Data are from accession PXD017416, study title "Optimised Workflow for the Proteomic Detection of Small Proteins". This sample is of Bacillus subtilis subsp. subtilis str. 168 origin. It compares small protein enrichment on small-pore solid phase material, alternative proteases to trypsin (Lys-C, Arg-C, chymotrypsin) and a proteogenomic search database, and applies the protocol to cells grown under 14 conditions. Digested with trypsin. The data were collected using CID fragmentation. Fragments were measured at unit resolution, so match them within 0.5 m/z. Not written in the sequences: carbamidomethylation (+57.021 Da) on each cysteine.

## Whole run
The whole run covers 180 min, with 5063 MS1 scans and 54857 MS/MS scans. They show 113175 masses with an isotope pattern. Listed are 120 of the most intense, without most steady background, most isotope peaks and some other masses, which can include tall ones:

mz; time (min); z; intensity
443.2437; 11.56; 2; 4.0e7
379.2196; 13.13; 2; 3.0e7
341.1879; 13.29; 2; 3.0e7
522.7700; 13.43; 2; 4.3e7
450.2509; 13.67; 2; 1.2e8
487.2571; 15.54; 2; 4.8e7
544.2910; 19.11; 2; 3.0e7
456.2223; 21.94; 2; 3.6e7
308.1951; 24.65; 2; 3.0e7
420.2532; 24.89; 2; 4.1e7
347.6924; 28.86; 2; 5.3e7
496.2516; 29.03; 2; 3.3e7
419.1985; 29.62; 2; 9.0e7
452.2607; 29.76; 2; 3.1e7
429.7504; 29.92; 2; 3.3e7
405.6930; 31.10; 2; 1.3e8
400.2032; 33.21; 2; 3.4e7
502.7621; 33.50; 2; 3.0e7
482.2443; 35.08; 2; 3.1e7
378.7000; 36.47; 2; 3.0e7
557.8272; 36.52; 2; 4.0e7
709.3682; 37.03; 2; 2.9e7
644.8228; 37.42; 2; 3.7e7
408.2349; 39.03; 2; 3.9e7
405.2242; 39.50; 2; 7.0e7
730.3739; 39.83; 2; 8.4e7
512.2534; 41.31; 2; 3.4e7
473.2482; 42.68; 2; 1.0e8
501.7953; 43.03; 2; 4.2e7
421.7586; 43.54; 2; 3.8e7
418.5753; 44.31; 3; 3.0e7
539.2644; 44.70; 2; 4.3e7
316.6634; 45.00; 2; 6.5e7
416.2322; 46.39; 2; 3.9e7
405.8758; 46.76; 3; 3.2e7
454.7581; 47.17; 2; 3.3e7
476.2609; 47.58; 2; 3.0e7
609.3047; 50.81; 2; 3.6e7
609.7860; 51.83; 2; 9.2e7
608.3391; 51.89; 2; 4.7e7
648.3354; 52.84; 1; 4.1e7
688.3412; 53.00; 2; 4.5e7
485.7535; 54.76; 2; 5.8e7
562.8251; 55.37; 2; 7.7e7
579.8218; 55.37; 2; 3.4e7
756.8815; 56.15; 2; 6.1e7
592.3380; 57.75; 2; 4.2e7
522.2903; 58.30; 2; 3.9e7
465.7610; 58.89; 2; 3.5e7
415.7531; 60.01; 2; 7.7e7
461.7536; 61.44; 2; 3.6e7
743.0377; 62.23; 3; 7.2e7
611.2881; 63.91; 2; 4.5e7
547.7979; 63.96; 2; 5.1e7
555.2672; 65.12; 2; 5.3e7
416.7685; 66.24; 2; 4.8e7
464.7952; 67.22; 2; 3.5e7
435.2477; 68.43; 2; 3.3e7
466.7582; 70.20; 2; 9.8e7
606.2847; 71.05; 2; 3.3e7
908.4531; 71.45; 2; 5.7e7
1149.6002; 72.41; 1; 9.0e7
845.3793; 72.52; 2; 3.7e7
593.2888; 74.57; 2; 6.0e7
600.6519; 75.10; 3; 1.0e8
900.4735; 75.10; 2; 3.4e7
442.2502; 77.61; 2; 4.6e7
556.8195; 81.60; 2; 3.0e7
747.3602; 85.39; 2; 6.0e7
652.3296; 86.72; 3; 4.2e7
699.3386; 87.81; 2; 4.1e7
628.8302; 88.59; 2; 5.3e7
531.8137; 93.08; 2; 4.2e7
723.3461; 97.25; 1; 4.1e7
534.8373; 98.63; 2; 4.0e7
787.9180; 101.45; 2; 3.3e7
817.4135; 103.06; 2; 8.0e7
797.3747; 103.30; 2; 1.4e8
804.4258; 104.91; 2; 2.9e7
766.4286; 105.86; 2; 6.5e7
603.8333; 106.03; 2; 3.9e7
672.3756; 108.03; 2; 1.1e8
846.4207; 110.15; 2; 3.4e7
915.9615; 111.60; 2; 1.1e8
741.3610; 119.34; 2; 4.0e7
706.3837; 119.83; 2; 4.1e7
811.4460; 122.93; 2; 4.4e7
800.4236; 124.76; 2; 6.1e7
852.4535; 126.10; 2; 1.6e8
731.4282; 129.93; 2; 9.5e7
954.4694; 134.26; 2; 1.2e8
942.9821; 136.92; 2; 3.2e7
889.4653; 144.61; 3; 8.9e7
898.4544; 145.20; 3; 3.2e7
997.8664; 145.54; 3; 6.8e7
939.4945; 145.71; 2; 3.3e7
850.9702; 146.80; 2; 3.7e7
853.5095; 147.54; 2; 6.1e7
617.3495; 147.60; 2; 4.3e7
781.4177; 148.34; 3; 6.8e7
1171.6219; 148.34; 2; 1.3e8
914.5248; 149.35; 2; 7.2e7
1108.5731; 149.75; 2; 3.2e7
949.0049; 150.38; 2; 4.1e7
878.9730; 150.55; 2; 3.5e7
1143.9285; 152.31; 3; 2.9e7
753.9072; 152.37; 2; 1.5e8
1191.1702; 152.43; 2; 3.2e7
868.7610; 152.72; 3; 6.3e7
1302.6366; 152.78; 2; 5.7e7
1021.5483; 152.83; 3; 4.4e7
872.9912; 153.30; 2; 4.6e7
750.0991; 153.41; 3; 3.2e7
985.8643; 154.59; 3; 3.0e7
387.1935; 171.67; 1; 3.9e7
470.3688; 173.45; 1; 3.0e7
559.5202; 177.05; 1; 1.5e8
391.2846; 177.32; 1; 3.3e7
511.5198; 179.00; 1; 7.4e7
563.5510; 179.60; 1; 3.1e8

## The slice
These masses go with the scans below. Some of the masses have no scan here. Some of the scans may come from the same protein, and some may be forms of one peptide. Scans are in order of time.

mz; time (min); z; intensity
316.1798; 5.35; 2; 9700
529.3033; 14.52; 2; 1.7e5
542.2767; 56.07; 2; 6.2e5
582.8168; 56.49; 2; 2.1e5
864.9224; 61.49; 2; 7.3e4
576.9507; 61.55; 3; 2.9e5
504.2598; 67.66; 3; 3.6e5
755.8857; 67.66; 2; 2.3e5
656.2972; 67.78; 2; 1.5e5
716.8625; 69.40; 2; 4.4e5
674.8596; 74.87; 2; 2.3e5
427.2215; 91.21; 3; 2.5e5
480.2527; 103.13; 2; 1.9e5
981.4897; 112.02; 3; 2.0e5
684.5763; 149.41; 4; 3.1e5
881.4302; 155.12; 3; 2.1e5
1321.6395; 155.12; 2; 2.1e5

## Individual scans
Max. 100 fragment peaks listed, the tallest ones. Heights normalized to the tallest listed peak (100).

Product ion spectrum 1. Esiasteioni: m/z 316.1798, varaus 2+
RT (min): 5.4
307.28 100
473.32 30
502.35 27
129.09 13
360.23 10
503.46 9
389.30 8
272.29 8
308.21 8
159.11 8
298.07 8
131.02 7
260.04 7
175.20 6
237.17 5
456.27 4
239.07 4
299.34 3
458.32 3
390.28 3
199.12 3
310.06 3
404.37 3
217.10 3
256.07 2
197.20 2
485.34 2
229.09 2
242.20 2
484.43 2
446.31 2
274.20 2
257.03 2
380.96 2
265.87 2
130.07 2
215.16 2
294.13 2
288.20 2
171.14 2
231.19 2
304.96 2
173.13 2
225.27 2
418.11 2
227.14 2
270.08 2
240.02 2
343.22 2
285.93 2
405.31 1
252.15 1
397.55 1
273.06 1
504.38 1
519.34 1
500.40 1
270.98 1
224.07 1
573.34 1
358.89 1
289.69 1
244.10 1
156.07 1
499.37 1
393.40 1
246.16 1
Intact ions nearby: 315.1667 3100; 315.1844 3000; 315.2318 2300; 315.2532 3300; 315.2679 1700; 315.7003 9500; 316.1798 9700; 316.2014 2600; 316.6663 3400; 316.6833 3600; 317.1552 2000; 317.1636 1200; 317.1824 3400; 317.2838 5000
Peak assignments: nothing assigned
Best match: no peptide assigned

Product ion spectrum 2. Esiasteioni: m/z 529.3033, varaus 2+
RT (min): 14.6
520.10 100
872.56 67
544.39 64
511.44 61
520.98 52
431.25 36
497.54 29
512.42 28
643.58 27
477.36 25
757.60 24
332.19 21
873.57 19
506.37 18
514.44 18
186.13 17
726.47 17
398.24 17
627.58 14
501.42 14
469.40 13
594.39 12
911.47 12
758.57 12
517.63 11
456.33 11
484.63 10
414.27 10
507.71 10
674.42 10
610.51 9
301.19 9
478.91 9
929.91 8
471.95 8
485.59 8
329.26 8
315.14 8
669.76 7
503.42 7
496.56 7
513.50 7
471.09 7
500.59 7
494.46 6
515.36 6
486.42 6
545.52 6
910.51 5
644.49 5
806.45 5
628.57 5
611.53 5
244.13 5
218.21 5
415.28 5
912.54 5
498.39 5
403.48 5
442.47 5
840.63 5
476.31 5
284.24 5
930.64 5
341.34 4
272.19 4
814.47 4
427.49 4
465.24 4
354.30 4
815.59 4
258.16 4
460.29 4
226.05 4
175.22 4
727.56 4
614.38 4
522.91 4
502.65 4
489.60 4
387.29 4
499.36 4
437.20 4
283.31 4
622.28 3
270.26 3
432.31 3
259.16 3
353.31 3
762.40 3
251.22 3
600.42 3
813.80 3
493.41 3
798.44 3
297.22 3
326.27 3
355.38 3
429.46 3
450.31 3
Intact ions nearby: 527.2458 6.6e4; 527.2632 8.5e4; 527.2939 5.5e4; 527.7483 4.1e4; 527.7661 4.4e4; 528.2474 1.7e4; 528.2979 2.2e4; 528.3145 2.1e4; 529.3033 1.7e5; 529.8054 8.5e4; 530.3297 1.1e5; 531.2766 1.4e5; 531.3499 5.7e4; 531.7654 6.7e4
Peak assignments:
| m/z | ion |
|---|---|
| 186.13 | b2 |
| 218.21 | y2 |
| 284.24 | b3-NH3 |
| 301.19 | b3 |
| 332.19 | y3 |
| 387.29 | a4 |
| 398.24 | b4-NH3 |
| 414.27 | y4-NH3 |
| 431.25 | y4 |
| 432.31 | y4 13C |
| 456.33 | b9 2+ |
| 514.44 | b5 |
| 515.36 | b5 13C |
| 520.10 | parent-H2O 2+ |
| 544.39 | y5 |
| 545.52 | y5 13C |
| 610.51 | b6-NH3 |
| 627.58 | b6 |
| 628.57 | b6 13C |
| 643.58 | y6 |
| 644.49 | y6 13C |
| 726.47 | b7 |
| 727.56 | b7 13C |
| 757.60 | y7 |
| 758.57 | y7 13C |
| 840.63 | b8 |
| 872.56 | y8 |
| 873.57 | y8 13C |
| 911.47 | b9 |
| 912.54 | b9 13C |
Best match: GKDNVIVNAK (confident)
From: Uncharacterized protein YwnB (ywnB, P71037)

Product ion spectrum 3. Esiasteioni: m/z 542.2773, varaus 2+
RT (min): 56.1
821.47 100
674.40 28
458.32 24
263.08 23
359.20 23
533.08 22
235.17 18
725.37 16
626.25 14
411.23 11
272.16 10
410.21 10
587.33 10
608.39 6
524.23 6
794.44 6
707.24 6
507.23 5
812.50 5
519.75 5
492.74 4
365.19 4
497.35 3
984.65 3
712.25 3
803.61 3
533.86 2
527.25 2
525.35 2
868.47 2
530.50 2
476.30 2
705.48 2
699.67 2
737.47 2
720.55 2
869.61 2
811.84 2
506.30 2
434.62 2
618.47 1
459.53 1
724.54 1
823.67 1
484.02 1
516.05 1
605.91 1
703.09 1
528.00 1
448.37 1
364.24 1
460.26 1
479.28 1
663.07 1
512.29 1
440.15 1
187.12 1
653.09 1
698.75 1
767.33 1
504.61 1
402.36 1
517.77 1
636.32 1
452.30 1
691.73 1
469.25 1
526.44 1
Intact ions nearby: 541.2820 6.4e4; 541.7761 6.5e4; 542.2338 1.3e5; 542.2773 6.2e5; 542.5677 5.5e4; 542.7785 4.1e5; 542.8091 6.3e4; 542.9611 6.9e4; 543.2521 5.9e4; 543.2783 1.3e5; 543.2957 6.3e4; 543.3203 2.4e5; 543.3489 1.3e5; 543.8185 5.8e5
Peak assignments:
| m/z | ion |
|---|---|
| 235.17 | a2 |
| 263.08 | b2 |
| 272.16 | y2 |
| 359.20 | y3 |
| 410.21 | b3 |
| 411.23 | y7 2+ |
| 458.32 | y4 |
| 492.74 | y8 2+ |
| 497.35 | b4 |
| 533.08 | parent-H2O 2+ |
| 587.33 | y5 |
| 608.39 | b5-H2O |
| 626.25 | b5 |
| 674.40 | y6 |
| 707.24 | b6-H2O |
| 725.37 | b6 |
| 794.44 | b7-H2O |
| 812.50 | b7 |
| 821.47 | y7 |
| 984.65 | y8 |
Best match: VYFSEVSPR (confident)
From: Formate-dependent phosphoribosylglycinamide formyltransferase (purT, P39771)

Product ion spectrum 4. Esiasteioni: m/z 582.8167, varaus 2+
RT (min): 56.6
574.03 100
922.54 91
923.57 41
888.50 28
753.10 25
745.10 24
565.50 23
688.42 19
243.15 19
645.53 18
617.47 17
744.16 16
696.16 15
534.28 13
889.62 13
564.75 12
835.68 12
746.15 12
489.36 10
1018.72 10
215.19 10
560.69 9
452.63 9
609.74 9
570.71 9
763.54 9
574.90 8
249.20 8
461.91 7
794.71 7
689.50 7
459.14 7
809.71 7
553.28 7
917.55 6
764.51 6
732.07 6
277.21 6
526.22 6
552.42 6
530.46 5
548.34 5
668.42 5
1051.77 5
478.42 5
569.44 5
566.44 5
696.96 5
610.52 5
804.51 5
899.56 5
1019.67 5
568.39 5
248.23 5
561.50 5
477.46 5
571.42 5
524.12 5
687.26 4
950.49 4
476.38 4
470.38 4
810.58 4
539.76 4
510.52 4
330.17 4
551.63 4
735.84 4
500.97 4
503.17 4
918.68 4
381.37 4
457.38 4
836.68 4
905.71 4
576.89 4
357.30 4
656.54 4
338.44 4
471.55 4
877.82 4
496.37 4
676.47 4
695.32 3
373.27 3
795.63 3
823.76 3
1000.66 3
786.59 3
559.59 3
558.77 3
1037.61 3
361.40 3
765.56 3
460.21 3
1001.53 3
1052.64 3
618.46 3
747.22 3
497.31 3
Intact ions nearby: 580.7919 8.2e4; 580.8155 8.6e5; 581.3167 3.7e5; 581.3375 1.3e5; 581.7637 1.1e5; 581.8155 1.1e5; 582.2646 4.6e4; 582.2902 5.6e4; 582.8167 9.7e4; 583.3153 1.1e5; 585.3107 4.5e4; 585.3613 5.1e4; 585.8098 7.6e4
Peak assignments:
| m/z | ion |
|---|---|
| 215.19 | a2 |
| 243.15 | b2 |
| 248.23 | y2 |
| 330.17 | b3 |
| 361.40 | y3 |
| 489.36 | y4 |
| 548.34 | b5 |
| 574.03 | parent-H2O 2+ |
| 617.47 | y5 |
| 618.46 | y5 13C |
| 676.47 | b6 |
| 688.42 | y6 |
| 689.50 | y6 13C |
| 804.51 | b7 |
| 899.56 | b8-H2O |
| 917.55 | b8 |
| 918.68 | b8 13C |
| 922.54 | y8 |
| 923.57 | y8 13C |
| 1018.72 | b9 |
| 1019.67 | b9 13C |
Best match: IESFAQQITK (confident)
From: Putative toxin YopC (yopC, O31935)

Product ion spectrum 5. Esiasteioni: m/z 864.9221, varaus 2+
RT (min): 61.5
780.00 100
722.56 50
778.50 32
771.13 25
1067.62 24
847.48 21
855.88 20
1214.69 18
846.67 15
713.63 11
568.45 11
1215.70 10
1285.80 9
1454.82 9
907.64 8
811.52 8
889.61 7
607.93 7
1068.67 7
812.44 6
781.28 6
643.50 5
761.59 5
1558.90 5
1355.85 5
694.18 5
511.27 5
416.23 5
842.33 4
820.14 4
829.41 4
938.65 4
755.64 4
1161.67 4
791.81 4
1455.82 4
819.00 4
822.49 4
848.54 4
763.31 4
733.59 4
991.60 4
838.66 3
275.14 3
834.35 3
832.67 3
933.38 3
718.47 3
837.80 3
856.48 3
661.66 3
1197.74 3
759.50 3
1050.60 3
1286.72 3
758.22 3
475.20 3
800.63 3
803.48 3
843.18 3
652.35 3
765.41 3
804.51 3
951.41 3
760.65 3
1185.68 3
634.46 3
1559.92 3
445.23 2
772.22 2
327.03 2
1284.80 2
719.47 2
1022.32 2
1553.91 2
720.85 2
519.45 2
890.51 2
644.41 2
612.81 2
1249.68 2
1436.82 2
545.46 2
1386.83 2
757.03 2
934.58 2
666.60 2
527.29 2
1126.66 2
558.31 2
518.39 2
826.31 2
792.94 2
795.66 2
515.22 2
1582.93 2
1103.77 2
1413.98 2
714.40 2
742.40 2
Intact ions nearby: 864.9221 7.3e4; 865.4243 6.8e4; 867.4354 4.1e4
Peak assignments:
| m/z | ion |
|---|---|
| 568.45 | y5 |
| 607.93 | y10 2+ |
| 634.46 | a7 |
| 643.50 | y11 2+ |
| 713.63 | y13-H2O 2+ |
| 722.56 | y13 2+ |
| 761.59 | y7-NH3 |
| 771.13 | y14-H2O 2+ |
| 778.50 | y7 |
| 780.00 | y14 2+ |
| 822.49 | b8 |
| 855.88 | parent-H2O 2+ |
| 889.61 | y8-H2O |
| 907.64 | y8 |
| 1050.60 | y9-NH3 |
| 1067.62 | y9 |
| 1068.67 | y9 13C |
| 1161.67 | b11 |
| 1197.74 | y10-NH3 |
| 1214.69 | y10 |
| 1215.70 | y10 13C |
| 1285.80 | y11 |
| 1286.72 | y11 13C |
| 1355.85 | b13 |
| 1386.83 | y12 |
| 1436.82 | b14-H2O |
| 1454.82 | b14 |
| 1455.82 | b14 13C |
| 1558.90 | y14 |
| 1559.92 | y14 13C |
| 1582.93 | b15 |
Best match: AVN(+0.98)GTAFCEPIGHVQK (confident)
From: Formate-dependent phosphoribosylglycinamide formyltransferase (purT, P39771)

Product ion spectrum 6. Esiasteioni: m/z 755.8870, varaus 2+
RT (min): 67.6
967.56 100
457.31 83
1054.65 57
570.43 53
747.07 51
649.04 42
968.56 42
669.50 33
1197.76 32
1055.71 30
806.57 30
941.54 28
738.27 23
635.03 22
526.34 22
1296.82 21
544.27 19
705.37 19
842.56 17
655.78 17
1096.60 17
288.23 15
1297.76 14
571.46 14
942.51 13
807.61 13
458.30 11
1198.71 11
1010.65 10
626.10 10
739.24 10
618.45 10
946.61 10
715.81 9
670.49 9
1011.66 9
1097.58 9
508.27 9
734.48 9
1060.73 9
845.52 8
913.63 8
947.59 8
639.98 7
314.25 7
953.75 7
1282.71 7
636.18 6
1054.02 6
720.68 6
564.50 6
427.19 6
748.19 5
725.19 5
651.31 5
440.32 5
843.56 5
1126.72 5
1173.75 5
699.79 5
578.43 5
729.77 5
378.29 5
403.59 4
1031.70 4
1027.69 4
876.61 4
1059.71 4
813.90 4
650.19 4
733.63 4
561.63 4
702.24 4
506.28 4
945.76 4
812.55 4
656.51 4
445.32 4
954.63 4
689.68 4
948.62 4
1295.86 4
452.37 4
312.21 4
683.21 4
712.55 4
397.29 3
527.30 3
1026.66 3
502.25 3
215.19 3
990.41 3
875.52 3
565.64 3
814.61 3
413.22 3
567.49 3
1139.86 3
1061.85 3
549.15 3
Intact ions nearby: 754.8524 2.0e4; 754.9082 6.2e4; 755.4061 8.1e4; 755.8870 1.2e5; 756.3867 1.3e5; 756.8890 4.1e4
Peak assignments:
| m/z | ion |
|---|---|
| 215.19 | a2 |
| 440.32 | y4-NH3 |
| 457.31 | y4 |
| 458.30 | y4 13C |
| 570.43 | y5 |
| 571.46 | y5 13C |
| 626.10 | y11-H2O 2+ |
| 635.03 | y11 2+ |
| 669.50 | y6 |
| 670.49 | y6 13C |
| 705.37 | b6 |
| 747.07 | parent-H2O 2+ |
| 806.57 | y7 |
| 807.61 | y7 13C |
| 842.56 | b7 |
| 843.56 | b7 13C |
| 941.54 | b8 |
| 942.51 | b8 13C |
| 953.75 | y8 |
| 954.63 | y8 13C |
| 1010.65 | y9 |
| 1026.66 | a9 |
| 1054.65 | b9 |
| 1055.71 | b9 13C |
Best match: LEEEGFHVIPNAR (confident)
From: Formate-dependent phosphoribosylglycinamide formyltransferase (purT, P39771)

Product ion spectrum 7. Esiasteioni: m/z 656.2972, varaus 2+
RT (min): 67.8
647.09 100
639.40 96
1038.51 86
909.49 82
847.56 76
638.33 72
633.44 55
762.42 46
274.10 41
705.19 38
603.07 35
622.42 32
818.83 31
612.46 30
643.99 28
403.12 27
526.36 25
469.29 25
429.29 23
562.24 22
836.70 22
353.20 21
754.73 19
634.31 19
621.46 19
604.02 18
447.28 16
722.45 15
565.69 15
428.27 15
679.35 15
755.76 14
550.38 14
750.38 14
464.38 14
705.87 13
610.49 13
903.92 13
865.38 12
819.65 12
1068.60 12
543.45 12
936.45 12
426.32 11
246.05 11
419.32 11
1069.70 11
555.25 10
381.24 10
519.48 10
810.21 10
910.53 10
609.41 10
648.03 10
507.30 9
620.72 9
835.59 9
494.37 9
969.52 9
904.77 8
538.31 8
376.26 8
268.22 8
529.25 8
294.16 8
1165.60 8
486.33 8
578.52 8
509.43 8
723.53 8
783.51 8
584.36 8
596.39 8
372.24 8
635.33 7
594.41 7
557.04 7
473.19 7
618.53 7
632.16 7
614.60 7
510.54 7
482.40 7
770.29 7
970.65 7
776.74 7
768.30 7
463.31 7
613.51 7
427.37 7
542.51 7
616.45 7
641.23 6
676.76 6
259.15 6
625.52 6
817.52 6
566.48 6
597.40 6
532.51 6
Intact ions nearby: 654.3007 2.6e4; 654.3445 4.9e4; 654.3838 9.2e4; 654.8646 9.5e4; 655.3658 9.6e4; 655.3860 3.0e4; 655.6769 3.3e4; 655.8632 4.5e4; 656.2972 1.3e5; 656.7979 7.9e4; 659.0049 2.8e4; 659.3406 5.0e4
Peak assignments:
| m/z | ion |
|---|---|
| 246.05 | a2 |
| 274.10 | b2 |
| 376.26 | y3 |
| 403.12 | b3 |
| 429.29 | y4-H2O |
| 447.28 | y4 |
| 550.38 | b4 |
| 562.24 | y5 |
| 616.45 | y6-NH3 |
| 633.44 | y6 |
| 634.31 | y6 13C |
| 647.09 | parent-H2O 2+ |
| 679.35 | b5 |
| 750.38 | b6 |
| 762.42 | y7 |
| 865.38 | b7 |
| 909.49 | y8 |
| 910.53 | y8 13C |
| 936.45 | b8 |
| 1038.51 | y9 |
| 1165.60 | b10 |
Best match: SWEFEADATQK (confident)
From: Uncharacterized protein YrdA (yrdA, O07079)

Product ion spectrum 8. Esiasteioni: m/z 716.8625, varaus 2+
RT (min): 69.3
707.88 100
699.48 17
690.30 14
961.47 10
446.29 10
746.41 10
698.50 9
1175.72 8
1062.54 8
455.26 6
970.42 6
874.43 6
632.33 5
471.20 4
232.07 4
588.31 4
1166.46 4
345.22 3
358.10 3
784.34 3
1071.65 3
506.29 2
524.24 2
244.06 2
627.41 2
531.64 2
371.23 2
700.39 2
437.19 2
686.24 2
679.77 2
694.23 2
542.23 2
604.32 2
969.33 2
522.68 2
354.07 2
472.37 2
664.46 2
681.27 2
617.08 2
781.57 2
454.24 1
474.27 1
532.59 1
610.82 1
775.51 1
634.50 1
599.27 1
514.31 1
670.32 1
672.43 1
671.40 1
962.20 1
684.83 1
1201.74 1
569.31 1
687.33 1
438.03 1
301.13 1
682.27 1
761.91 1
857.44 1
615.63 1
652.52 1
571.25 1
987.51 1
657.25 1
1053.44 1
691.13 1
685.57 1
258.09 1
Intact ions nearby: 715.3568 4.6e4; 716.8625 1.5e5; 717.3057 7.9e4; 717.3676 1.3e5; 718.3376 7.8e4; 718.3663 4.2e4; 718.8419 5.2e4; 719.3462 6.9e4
Peak assignments:
| m/z | ion |
|---|---|
| 232.07 | y2 |
| 345.22 | y3 |
| 446.29 | y4 |
| 455.26 | b4-NH3 |
| 531.64 | y9 2+ |
| 588.31 | y10 2+ |
| 632.33 | y5 |
| 707.88 | parent-H2O 2+ |
| 746.41 | y6 |
| 784.34 | b7-NH3 |
| 874.43 | y7 |
| 961.47 | y8 |
| 970.42 | b8-NH3 |
| 1062.54 | y9 |
| 1175.72 | y10 |
Best match: QEITSQNWTLGR (confident)
From: Uncharacterized protein YrdA (yrdA, O07079)

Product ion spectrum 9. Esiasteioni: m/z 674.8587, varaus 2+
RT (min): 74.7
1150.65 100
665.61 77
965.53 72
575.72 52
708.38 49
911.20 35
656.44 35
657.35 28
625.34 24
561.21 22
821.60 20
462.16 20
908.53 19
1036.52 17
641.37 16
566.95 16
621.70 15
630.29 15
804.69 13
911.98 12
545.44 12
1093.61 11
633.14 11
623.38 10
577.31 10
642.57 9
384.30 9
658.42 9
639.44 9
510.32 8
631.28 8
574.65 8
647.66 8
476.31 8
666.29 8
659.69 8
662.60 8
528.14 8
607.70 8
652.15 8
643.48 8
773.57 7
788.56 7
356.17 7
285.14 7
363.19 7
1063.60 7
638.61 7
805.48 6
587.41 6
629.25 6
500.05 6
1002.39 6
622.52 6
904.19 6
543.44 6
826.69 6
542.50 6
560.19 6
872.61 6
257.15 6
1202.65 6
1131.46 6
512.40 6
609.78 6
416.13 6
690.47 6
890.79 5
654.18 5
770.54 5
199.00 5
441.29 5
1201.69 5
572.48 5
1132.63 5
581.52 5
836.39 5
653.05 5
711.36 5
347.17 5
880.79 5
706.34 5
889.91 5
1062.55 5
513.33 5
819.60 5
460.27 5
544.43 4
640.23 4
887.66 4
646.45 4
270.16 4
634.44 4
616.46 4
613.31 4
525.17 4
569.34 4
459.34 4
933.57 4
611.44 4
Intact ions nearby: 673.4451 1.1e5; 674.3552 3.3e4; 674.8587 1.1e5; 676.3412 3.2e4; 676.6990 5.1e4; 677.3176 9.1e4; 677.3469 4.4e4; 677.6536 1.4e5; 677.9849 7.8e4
Peak assignments:
| m/z | ion |
|---|---|
| 285.14 | a4 |
| 347.17 | y3 |
| 356.17 | a5 |
| 384.30 | b5 |
| 441.29 | b6 |
| 462.16 | y4 |
| 510.32 | b7-H2O |
| 561.21 | y5 |
| 566.95 | y12-H2O 2+ |
| 575.72 | y12 2+ |
| 623.38 | b8-H2O |
| 625.34 | y13 2+ |
| 641.37 | b8 |
| 665.61 | parent-H2O 2+ |
| 690.47 | y6-H2O |
| 708.38 | y6 |
| 770.54 | b9-H2O |
| 788.56 | b9 |
| 821.60 | y7 |
| 887.66 | b10 |
| 908.53 | y8 |
| 965.53 | y9 |
| 1036.52 | y10 |
| 1093.61 | y11 |
| 1150.65 | y12 |
| 1202.65 | b13 |
Best match: VVGGAGSLFVDEAK (confident)
From: Uncharacterized protein YwnB (ywnB, P71037)

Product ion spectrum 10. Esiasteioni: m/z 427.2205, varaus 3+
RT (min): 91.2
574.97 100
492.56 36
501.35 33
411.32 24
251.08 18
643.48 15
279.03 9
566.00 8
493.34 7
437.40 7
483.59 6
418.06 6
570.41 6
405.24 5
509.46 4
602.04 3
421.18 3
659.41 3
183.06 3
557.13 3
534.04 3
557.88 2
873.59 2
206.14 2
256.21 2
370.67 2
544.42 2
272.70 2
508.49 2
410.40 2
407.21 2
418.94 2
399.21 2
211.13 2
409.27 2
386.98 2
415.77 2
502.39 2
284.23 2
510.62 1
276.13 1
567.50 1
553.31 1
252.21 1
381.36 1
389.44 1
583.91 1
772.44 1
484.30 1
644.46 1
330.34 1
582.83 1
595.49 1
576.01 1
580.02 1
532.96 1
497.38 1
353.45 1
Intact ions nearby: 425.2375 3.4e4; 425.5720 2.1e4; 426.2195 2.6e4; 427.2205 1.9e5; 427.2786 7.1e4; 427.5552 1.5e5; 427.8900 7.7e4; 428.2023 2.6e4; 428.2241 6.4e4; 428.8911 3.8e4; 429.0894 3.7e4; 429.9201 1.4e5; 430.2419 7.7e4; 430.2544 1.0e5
Peak assignments:
| m/z | ion |
|---|---|
| 251.08 | a2 |
| 272.70 | y4 2+ |
| 279.03 | b2 |
| 492.56 | y8-H2O 2+ |
| 501.35 | y8 2+ |
| 544.42 | y4 |
| 566.00 | y9-H2O 2+ |
| 574.97 | y9 2+ |
| 659.41 | y5 |
Best match: MFQTLDHFLK (confident)
From: Uncharacterized protein YrdA (yrdA, O07079)

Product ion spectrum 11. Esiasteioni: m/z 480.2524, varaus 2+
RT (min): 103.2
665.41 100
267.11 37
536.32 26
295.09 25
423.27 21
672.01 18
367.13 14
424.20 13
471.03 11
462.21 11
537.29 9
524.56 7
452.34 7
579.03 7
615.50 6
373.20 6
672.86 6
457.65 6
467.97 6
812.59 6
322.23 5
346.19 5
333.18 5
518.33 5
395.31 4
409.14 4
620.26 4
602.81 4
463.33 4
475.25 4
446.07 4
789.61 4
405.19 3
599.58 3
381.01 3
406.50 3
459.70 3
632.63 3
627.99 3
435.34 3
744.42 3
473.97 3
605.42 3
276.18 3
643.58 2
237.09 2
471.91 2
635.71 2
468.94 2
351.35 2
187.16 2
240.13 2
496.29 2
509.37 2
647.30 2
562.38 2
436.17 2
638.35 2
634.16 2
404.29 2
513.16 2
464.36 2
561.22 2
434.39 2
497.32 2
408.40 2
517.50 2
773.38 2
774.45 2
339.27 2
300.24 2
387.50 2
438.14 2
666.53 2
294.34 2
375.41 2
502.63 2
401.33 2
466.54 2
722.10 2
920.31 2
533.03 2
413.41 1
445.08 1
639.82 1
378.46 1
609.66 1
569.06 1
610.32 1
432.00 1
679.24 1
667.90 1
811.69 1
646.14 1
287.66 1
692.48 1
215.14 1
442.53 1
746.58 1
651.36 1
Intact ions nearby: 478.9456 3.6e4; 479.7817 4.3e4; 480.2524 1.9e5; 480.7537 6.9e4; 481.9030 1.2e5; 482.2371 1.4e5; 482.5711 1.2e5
Peak assignments:
| m/z | ion |
|---|---|
| 267.11 | a2 |
| 295.09 | b2 |
| 322.23 | y2 |
| 423.27 | y3 |
| 424.20 | b3 |
| 471.03 | parent-H2O 2+ |
| 518.33 | y4-H2O |
| 536.32 | y4 |
| 620.26 | b5-H2O |
| 638.35 | b5 |
| 647.30 | y5-H2O |
| 665.41 | y5 |
| 666.53 | y5 13C |
Best match: FFEITFR (confident)
From: Putative toxin YopC (yopC, O31935)

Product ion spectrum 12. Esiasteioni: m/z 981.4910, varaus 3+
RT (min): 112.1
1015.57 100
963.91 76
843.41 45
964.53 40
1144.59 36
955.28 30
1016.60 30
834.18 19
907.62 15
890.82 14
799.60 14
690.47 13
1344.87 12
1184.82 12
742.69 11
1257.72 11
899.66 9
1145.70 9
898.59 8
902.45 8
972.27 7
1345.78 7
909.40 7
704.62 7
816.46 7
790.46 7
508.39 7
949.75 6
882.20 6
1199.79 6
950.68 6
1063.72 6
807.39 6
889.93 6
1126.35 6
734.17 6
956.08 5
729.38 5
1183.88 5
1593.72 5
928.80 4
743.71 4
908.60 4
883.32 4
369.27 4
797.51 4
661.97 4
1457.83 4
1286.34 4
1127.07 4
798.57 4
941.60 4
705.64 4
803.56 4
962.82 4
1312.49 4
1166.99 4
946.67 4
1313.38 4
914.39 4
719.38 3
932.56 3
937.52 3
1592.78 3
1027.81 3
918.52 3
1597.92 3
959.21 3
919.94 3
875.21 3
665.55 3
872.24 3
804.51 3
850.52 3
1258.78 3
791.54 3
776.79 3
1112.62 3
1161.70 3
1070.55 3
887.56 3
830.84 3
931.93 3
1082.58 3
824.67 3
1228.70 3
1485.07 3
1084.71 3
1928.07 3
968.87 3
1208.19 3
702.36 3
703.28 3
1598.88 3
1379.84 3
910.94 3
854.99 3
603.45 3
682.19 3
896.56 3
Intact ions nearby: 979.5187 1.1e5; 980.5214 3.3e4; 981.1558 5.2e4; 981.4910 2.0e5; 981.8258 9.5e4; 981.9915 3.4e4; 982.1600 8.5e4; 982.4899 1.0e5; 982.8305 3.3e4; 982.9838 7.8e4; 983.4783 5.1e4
Peak assignments: nothing assigned
Best match: not identified

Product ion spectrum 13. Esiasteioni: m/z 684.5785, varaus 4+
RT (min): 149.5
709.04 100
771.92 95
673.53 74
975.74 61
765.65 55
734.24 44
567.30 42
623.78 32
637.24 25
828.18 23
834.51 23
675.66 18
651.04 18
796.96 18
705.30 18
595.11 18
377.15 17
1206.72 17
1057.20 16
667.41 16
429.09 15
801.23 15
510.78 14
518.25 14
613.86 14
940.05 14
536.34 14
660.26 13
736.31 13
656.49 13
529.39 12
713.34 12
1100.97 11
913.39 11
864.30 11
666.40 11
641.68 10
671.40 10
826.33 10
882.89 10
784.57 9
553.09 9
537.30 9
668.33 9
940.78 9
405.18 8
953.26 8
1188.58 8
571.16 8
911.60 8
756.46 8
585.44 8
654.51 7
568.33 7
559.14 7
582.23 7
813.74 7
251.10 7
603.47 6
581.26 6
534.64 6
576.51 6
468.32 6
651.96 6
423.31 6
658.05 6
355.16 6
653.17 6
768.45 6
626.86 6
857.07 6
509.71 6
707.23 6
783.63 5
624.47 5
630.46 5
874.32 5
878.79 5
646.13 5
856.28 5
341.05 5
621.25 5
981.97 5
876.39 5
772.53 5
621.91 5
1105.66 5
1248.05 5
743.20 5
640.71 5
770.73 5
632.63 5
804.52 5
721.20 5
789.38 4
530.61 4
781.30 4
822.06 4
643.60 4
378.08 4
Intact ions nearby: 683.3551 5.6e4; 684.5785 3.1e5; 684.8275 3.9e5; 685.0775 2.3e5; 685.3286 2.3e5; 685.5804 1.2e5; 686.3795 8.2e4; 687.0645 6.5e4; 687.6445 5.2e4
Peak assignments:
| m/z | ion |
|---|---|
| 405.18 | b4-H2O |
| 423.31 | b4 |
| 510.78 | y13 3+ |
| 518.25 | b5-H2O |
| 536.34 | b5 |
| 567.30 | y9 2+ |
| 623.78 | y10 2+ |
| 660.26 | b12 2+ |
| 673.53 | y11 2+ |
| 705.30 | y18 3+ |
| 709.04 | y12 2+ |
| 734.24 | y19 3+ |
| 736.31 | b14-H2O 2+ |
| 765.65 | y13 2+ |
| 771.92 | y20 3+ |
| 801.23 | y14 2+ |
| 826.33 | y21 3+ |
| 882.89 | y15 2+ |
| 940.05 | y16 2+ |
| 975.74 | y17 2+ |
| 1057.20 | y18 2+ |
| 1100.97 | y19 2+ |
| 1188.58 | b11-H2O |
Best match: GDSYISYADYAIAVLDELEHPEHK (confident)
From: Uncharacterized protein YwnB (ywnB, P71037)

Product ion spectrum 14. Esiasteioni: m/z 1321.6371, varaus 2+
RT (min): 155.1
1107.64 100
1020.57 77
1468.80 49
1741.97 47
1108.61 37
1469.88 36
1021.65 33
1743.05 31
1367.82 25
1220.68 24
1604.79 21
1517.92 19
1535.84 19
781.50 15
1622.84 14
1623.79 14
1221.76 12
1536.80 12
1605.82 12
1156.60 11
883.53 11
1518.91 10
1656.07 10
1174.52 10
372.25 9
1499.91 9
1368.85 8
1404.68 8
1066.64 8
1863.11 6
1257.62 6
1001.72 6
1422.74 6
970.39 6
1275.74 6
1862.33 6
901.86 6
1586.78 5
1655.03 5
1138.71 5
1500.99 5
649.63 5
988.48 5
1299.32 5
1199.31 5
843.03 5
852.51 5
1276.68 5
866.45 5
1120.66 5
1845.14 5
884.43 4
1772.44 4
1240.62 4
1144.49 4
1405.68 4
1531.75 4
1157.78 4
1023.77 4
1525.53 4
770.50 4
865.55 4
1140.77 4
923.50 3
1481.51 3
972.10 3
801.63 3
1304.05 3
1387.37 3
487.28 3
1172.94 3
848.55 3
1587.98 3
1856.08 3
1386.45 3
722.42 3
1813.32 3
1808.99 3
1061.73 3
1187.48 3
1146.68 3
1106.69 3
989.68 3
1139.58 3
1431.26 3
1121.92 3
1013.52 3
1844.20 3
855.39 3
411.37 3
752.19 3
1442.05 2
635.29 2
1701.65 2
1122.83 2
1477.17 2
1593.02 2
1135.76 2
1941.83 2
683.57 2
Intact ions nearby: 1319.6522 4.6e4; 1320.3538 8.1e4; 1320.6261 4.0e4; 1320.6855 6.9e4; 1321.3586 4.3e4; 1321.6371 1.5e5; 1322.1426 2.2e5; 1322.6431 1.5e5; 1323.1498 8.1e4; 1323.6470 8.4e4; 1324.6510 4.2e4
Peak assignments:
| m/z | ion |
|---|---|
| 372.25 | y4 |
| 487.28 | y5 |
| 770.50 | b7-H2O |
| 781.50 | y7 |
| 852.51 | y8 |
| 883.53 | b8-H2O |
| 923.50 | y9 |
| 988.48 | b9 |
| 1020.57 | y10 |
| 1021.65 | y10 13C |
| 1107.64 | y11 |
| 1108.61 | y11 13C |
| 1146.68 | a10 |
| 1156.60 | b10-H2O |
| 1157.78 | b10-H2O 13C |
| 1174.52 | b10 |
| 1220.68 | y12 |
| 1221.76 | y12 13C |
| 1257.62 | b11-H2O |
| 1275.74 | b11 |
| 1276.68 | b11 13C |
| 1367.82 | y13 |
| 1368.85 | y13 13C |
| 1404.68 | b12-H2O |
| 1422.74 | b12 |
| 1468.80 | y14 |
| 1469.88 | y14 13C |
| 1517.92 | b13-H2O |
| 1518.91 | b13-H2O 13C |
| 1535.84 | b13 |
| 1536.80 | b13 13C |
| 1604.79 | b14-H2O |
| 1622.84 | b14 |
| 1623.79 | b14 13C |
| 1655.03 | y15 |
| 1741.97 | y16 |
| 1743.05 | y16 13C |
Best match: DLQQTDSISWTFLSPAAFFDPAGK (confident)
From: Uncharacterized protein YwnB (ywnB, P71037)

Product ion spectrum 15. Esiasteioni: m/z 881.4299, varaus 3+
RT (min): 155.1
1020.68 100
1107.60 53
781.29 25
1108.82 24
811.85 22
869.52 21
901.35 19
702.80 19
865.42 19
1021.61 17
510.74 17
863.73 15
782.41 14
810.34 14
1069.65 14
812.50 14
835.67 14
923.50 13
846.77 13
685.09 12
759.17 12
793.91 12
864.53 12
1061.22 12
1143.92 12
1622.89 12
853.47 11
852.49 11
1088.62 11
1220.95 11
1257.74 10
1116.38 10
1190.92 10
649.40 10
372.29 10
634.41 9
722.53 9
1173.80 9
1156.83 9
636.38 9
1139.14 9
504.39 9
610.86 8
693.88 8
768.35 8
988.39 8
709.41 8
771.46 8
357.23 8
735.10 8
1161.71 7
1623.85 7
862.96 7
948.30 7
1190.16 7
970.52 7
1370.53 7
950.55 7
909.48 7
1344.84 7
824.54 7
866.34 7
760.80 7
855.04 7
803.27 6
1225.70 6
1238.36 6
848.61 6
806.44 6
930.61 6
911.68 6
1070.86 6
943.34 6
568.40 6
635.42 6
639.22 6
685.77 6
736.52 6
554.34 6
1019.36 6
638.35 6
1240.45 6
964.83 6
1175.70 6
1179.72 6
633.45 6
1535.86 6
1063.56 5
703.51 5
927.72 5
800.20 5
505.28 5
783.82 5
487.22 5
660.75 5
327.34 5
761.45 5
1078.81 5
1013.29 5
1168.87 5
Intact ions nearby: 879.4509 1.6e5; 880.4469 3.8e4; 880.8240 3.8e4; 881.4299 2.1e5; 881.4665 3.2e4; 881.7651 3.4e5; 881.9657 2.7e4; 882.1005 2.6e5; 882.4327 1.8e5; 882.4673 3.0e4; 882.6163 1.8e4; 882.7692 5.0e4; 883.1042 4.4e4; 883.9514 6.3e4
Same neutral mass as scan 14, in a different charge state and at about the same time. The peaks in common include scan 14's b14, y4, y5, y7, y8, y9, y10 and y11.
Peak assignments:
| m/z | ion |
|---|---|
| 357.23 | b3 |
| 372.29 | y4 |
| 487.22 | y5 |
| 510.74 | y10 2+ |
| 554.34 | y11 2+ |
| 568.40 | b5-H2O |
| 610.86 | y12 2+ |
| 634.41 | y6 |
| 702.80 | b12-H2O 2+ |
| 735.10 | y14 2+ |
| 768.35 | b13 2+ |
| 781.29 | y7 |
| 782.41 | y7 13C |
| 811.85 | b14 2+ |
| 852.49 | y8 |
| 901.35 | b8 |
| 923.50 | y9 |
| 970.52 | b9-H2O |
| 988.39 | b9 |
| 1020.68 | y10 |
| 1021.61 | y10 13C |
| 1069.65 | b19-H2O 2+ |
| 1107.60 | y11 |
| 1143.92 | y21 2+ |
| 1257.74 | b11-H2O |
| 1535.86 | b13 |
| 1622.89 | b14 |
| 1623.85 | b14 13C |
Best match: DLQQTDSISWTFLSPAAFFDPAGK (confident)
From: Uncharacterized protein YwnB (ywnB, P71037)

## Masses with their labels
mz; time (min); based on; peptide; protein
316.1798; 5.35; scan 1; no label; -
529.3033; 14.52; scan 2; GKDNVIVNAK; ywnB
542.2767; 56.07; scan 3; VYFSEVSPR; purT
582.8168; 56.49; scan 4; IESFAQQITK; yopC
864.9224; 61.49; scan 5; AVN(+0.98)GTAFCEPIGHVQK; purT
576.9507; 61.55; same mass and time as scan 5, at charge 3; AVN(+0.98)GTAFCEPIGHVQK; purT
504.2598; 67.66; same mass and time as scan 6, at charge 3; LEEEGFHVIPNAR; purT
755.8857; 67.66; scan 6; LEEEGFHVIPNAR; purT
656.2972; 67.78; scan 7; SWEFEADATQK; yrdA
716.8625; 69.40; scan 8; QEITSQNWTLGR; yrdA
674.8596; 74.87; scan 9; VVGGAGSLFVDEAK; ywnB
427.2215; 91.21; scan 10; MFQTLDHFLK; yrdA
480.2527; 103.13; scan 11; FFEITFR; yopC
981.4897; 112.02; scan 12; no label; -
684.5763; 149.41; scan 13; GDSYISYADYAIAVLDELEHPEHK; ywnB
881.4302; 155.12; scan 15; DLQQTDSISWTFLSPAAFFDPAGK; ywnB
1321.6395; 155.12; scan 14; DLQQTDSISWTFLSPAAFFDPAGK; ywnB

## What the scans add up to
- Scans 2, 9, 13, 14 and 15: 4 peptides of Uncharacterized protein YwnB (ywnB, P71037). These scans cover residues 98-111, 138-161 and 169-202 of its 213 residues.
- Scans 3, 5 and 6: 3 peptides of Formate-dependent phosphoribosylglycinamide formyltransferase (purT, P39771). These scans cover residues 86-98, 203-218 and 267-275 of its 384 residues.
- Scans 4 and 11: 2 peptides of Putative toxin YopC (yopC, O31935). These scans cover residues 131-140 and 279-285 of its 442 residues.
- Scans 7, 8 and 10: 3 peptides of Uncharacterized protein YrdA (yrdA, O07079). These scans cover residues 1-21 and 33-44 of its 167 residues.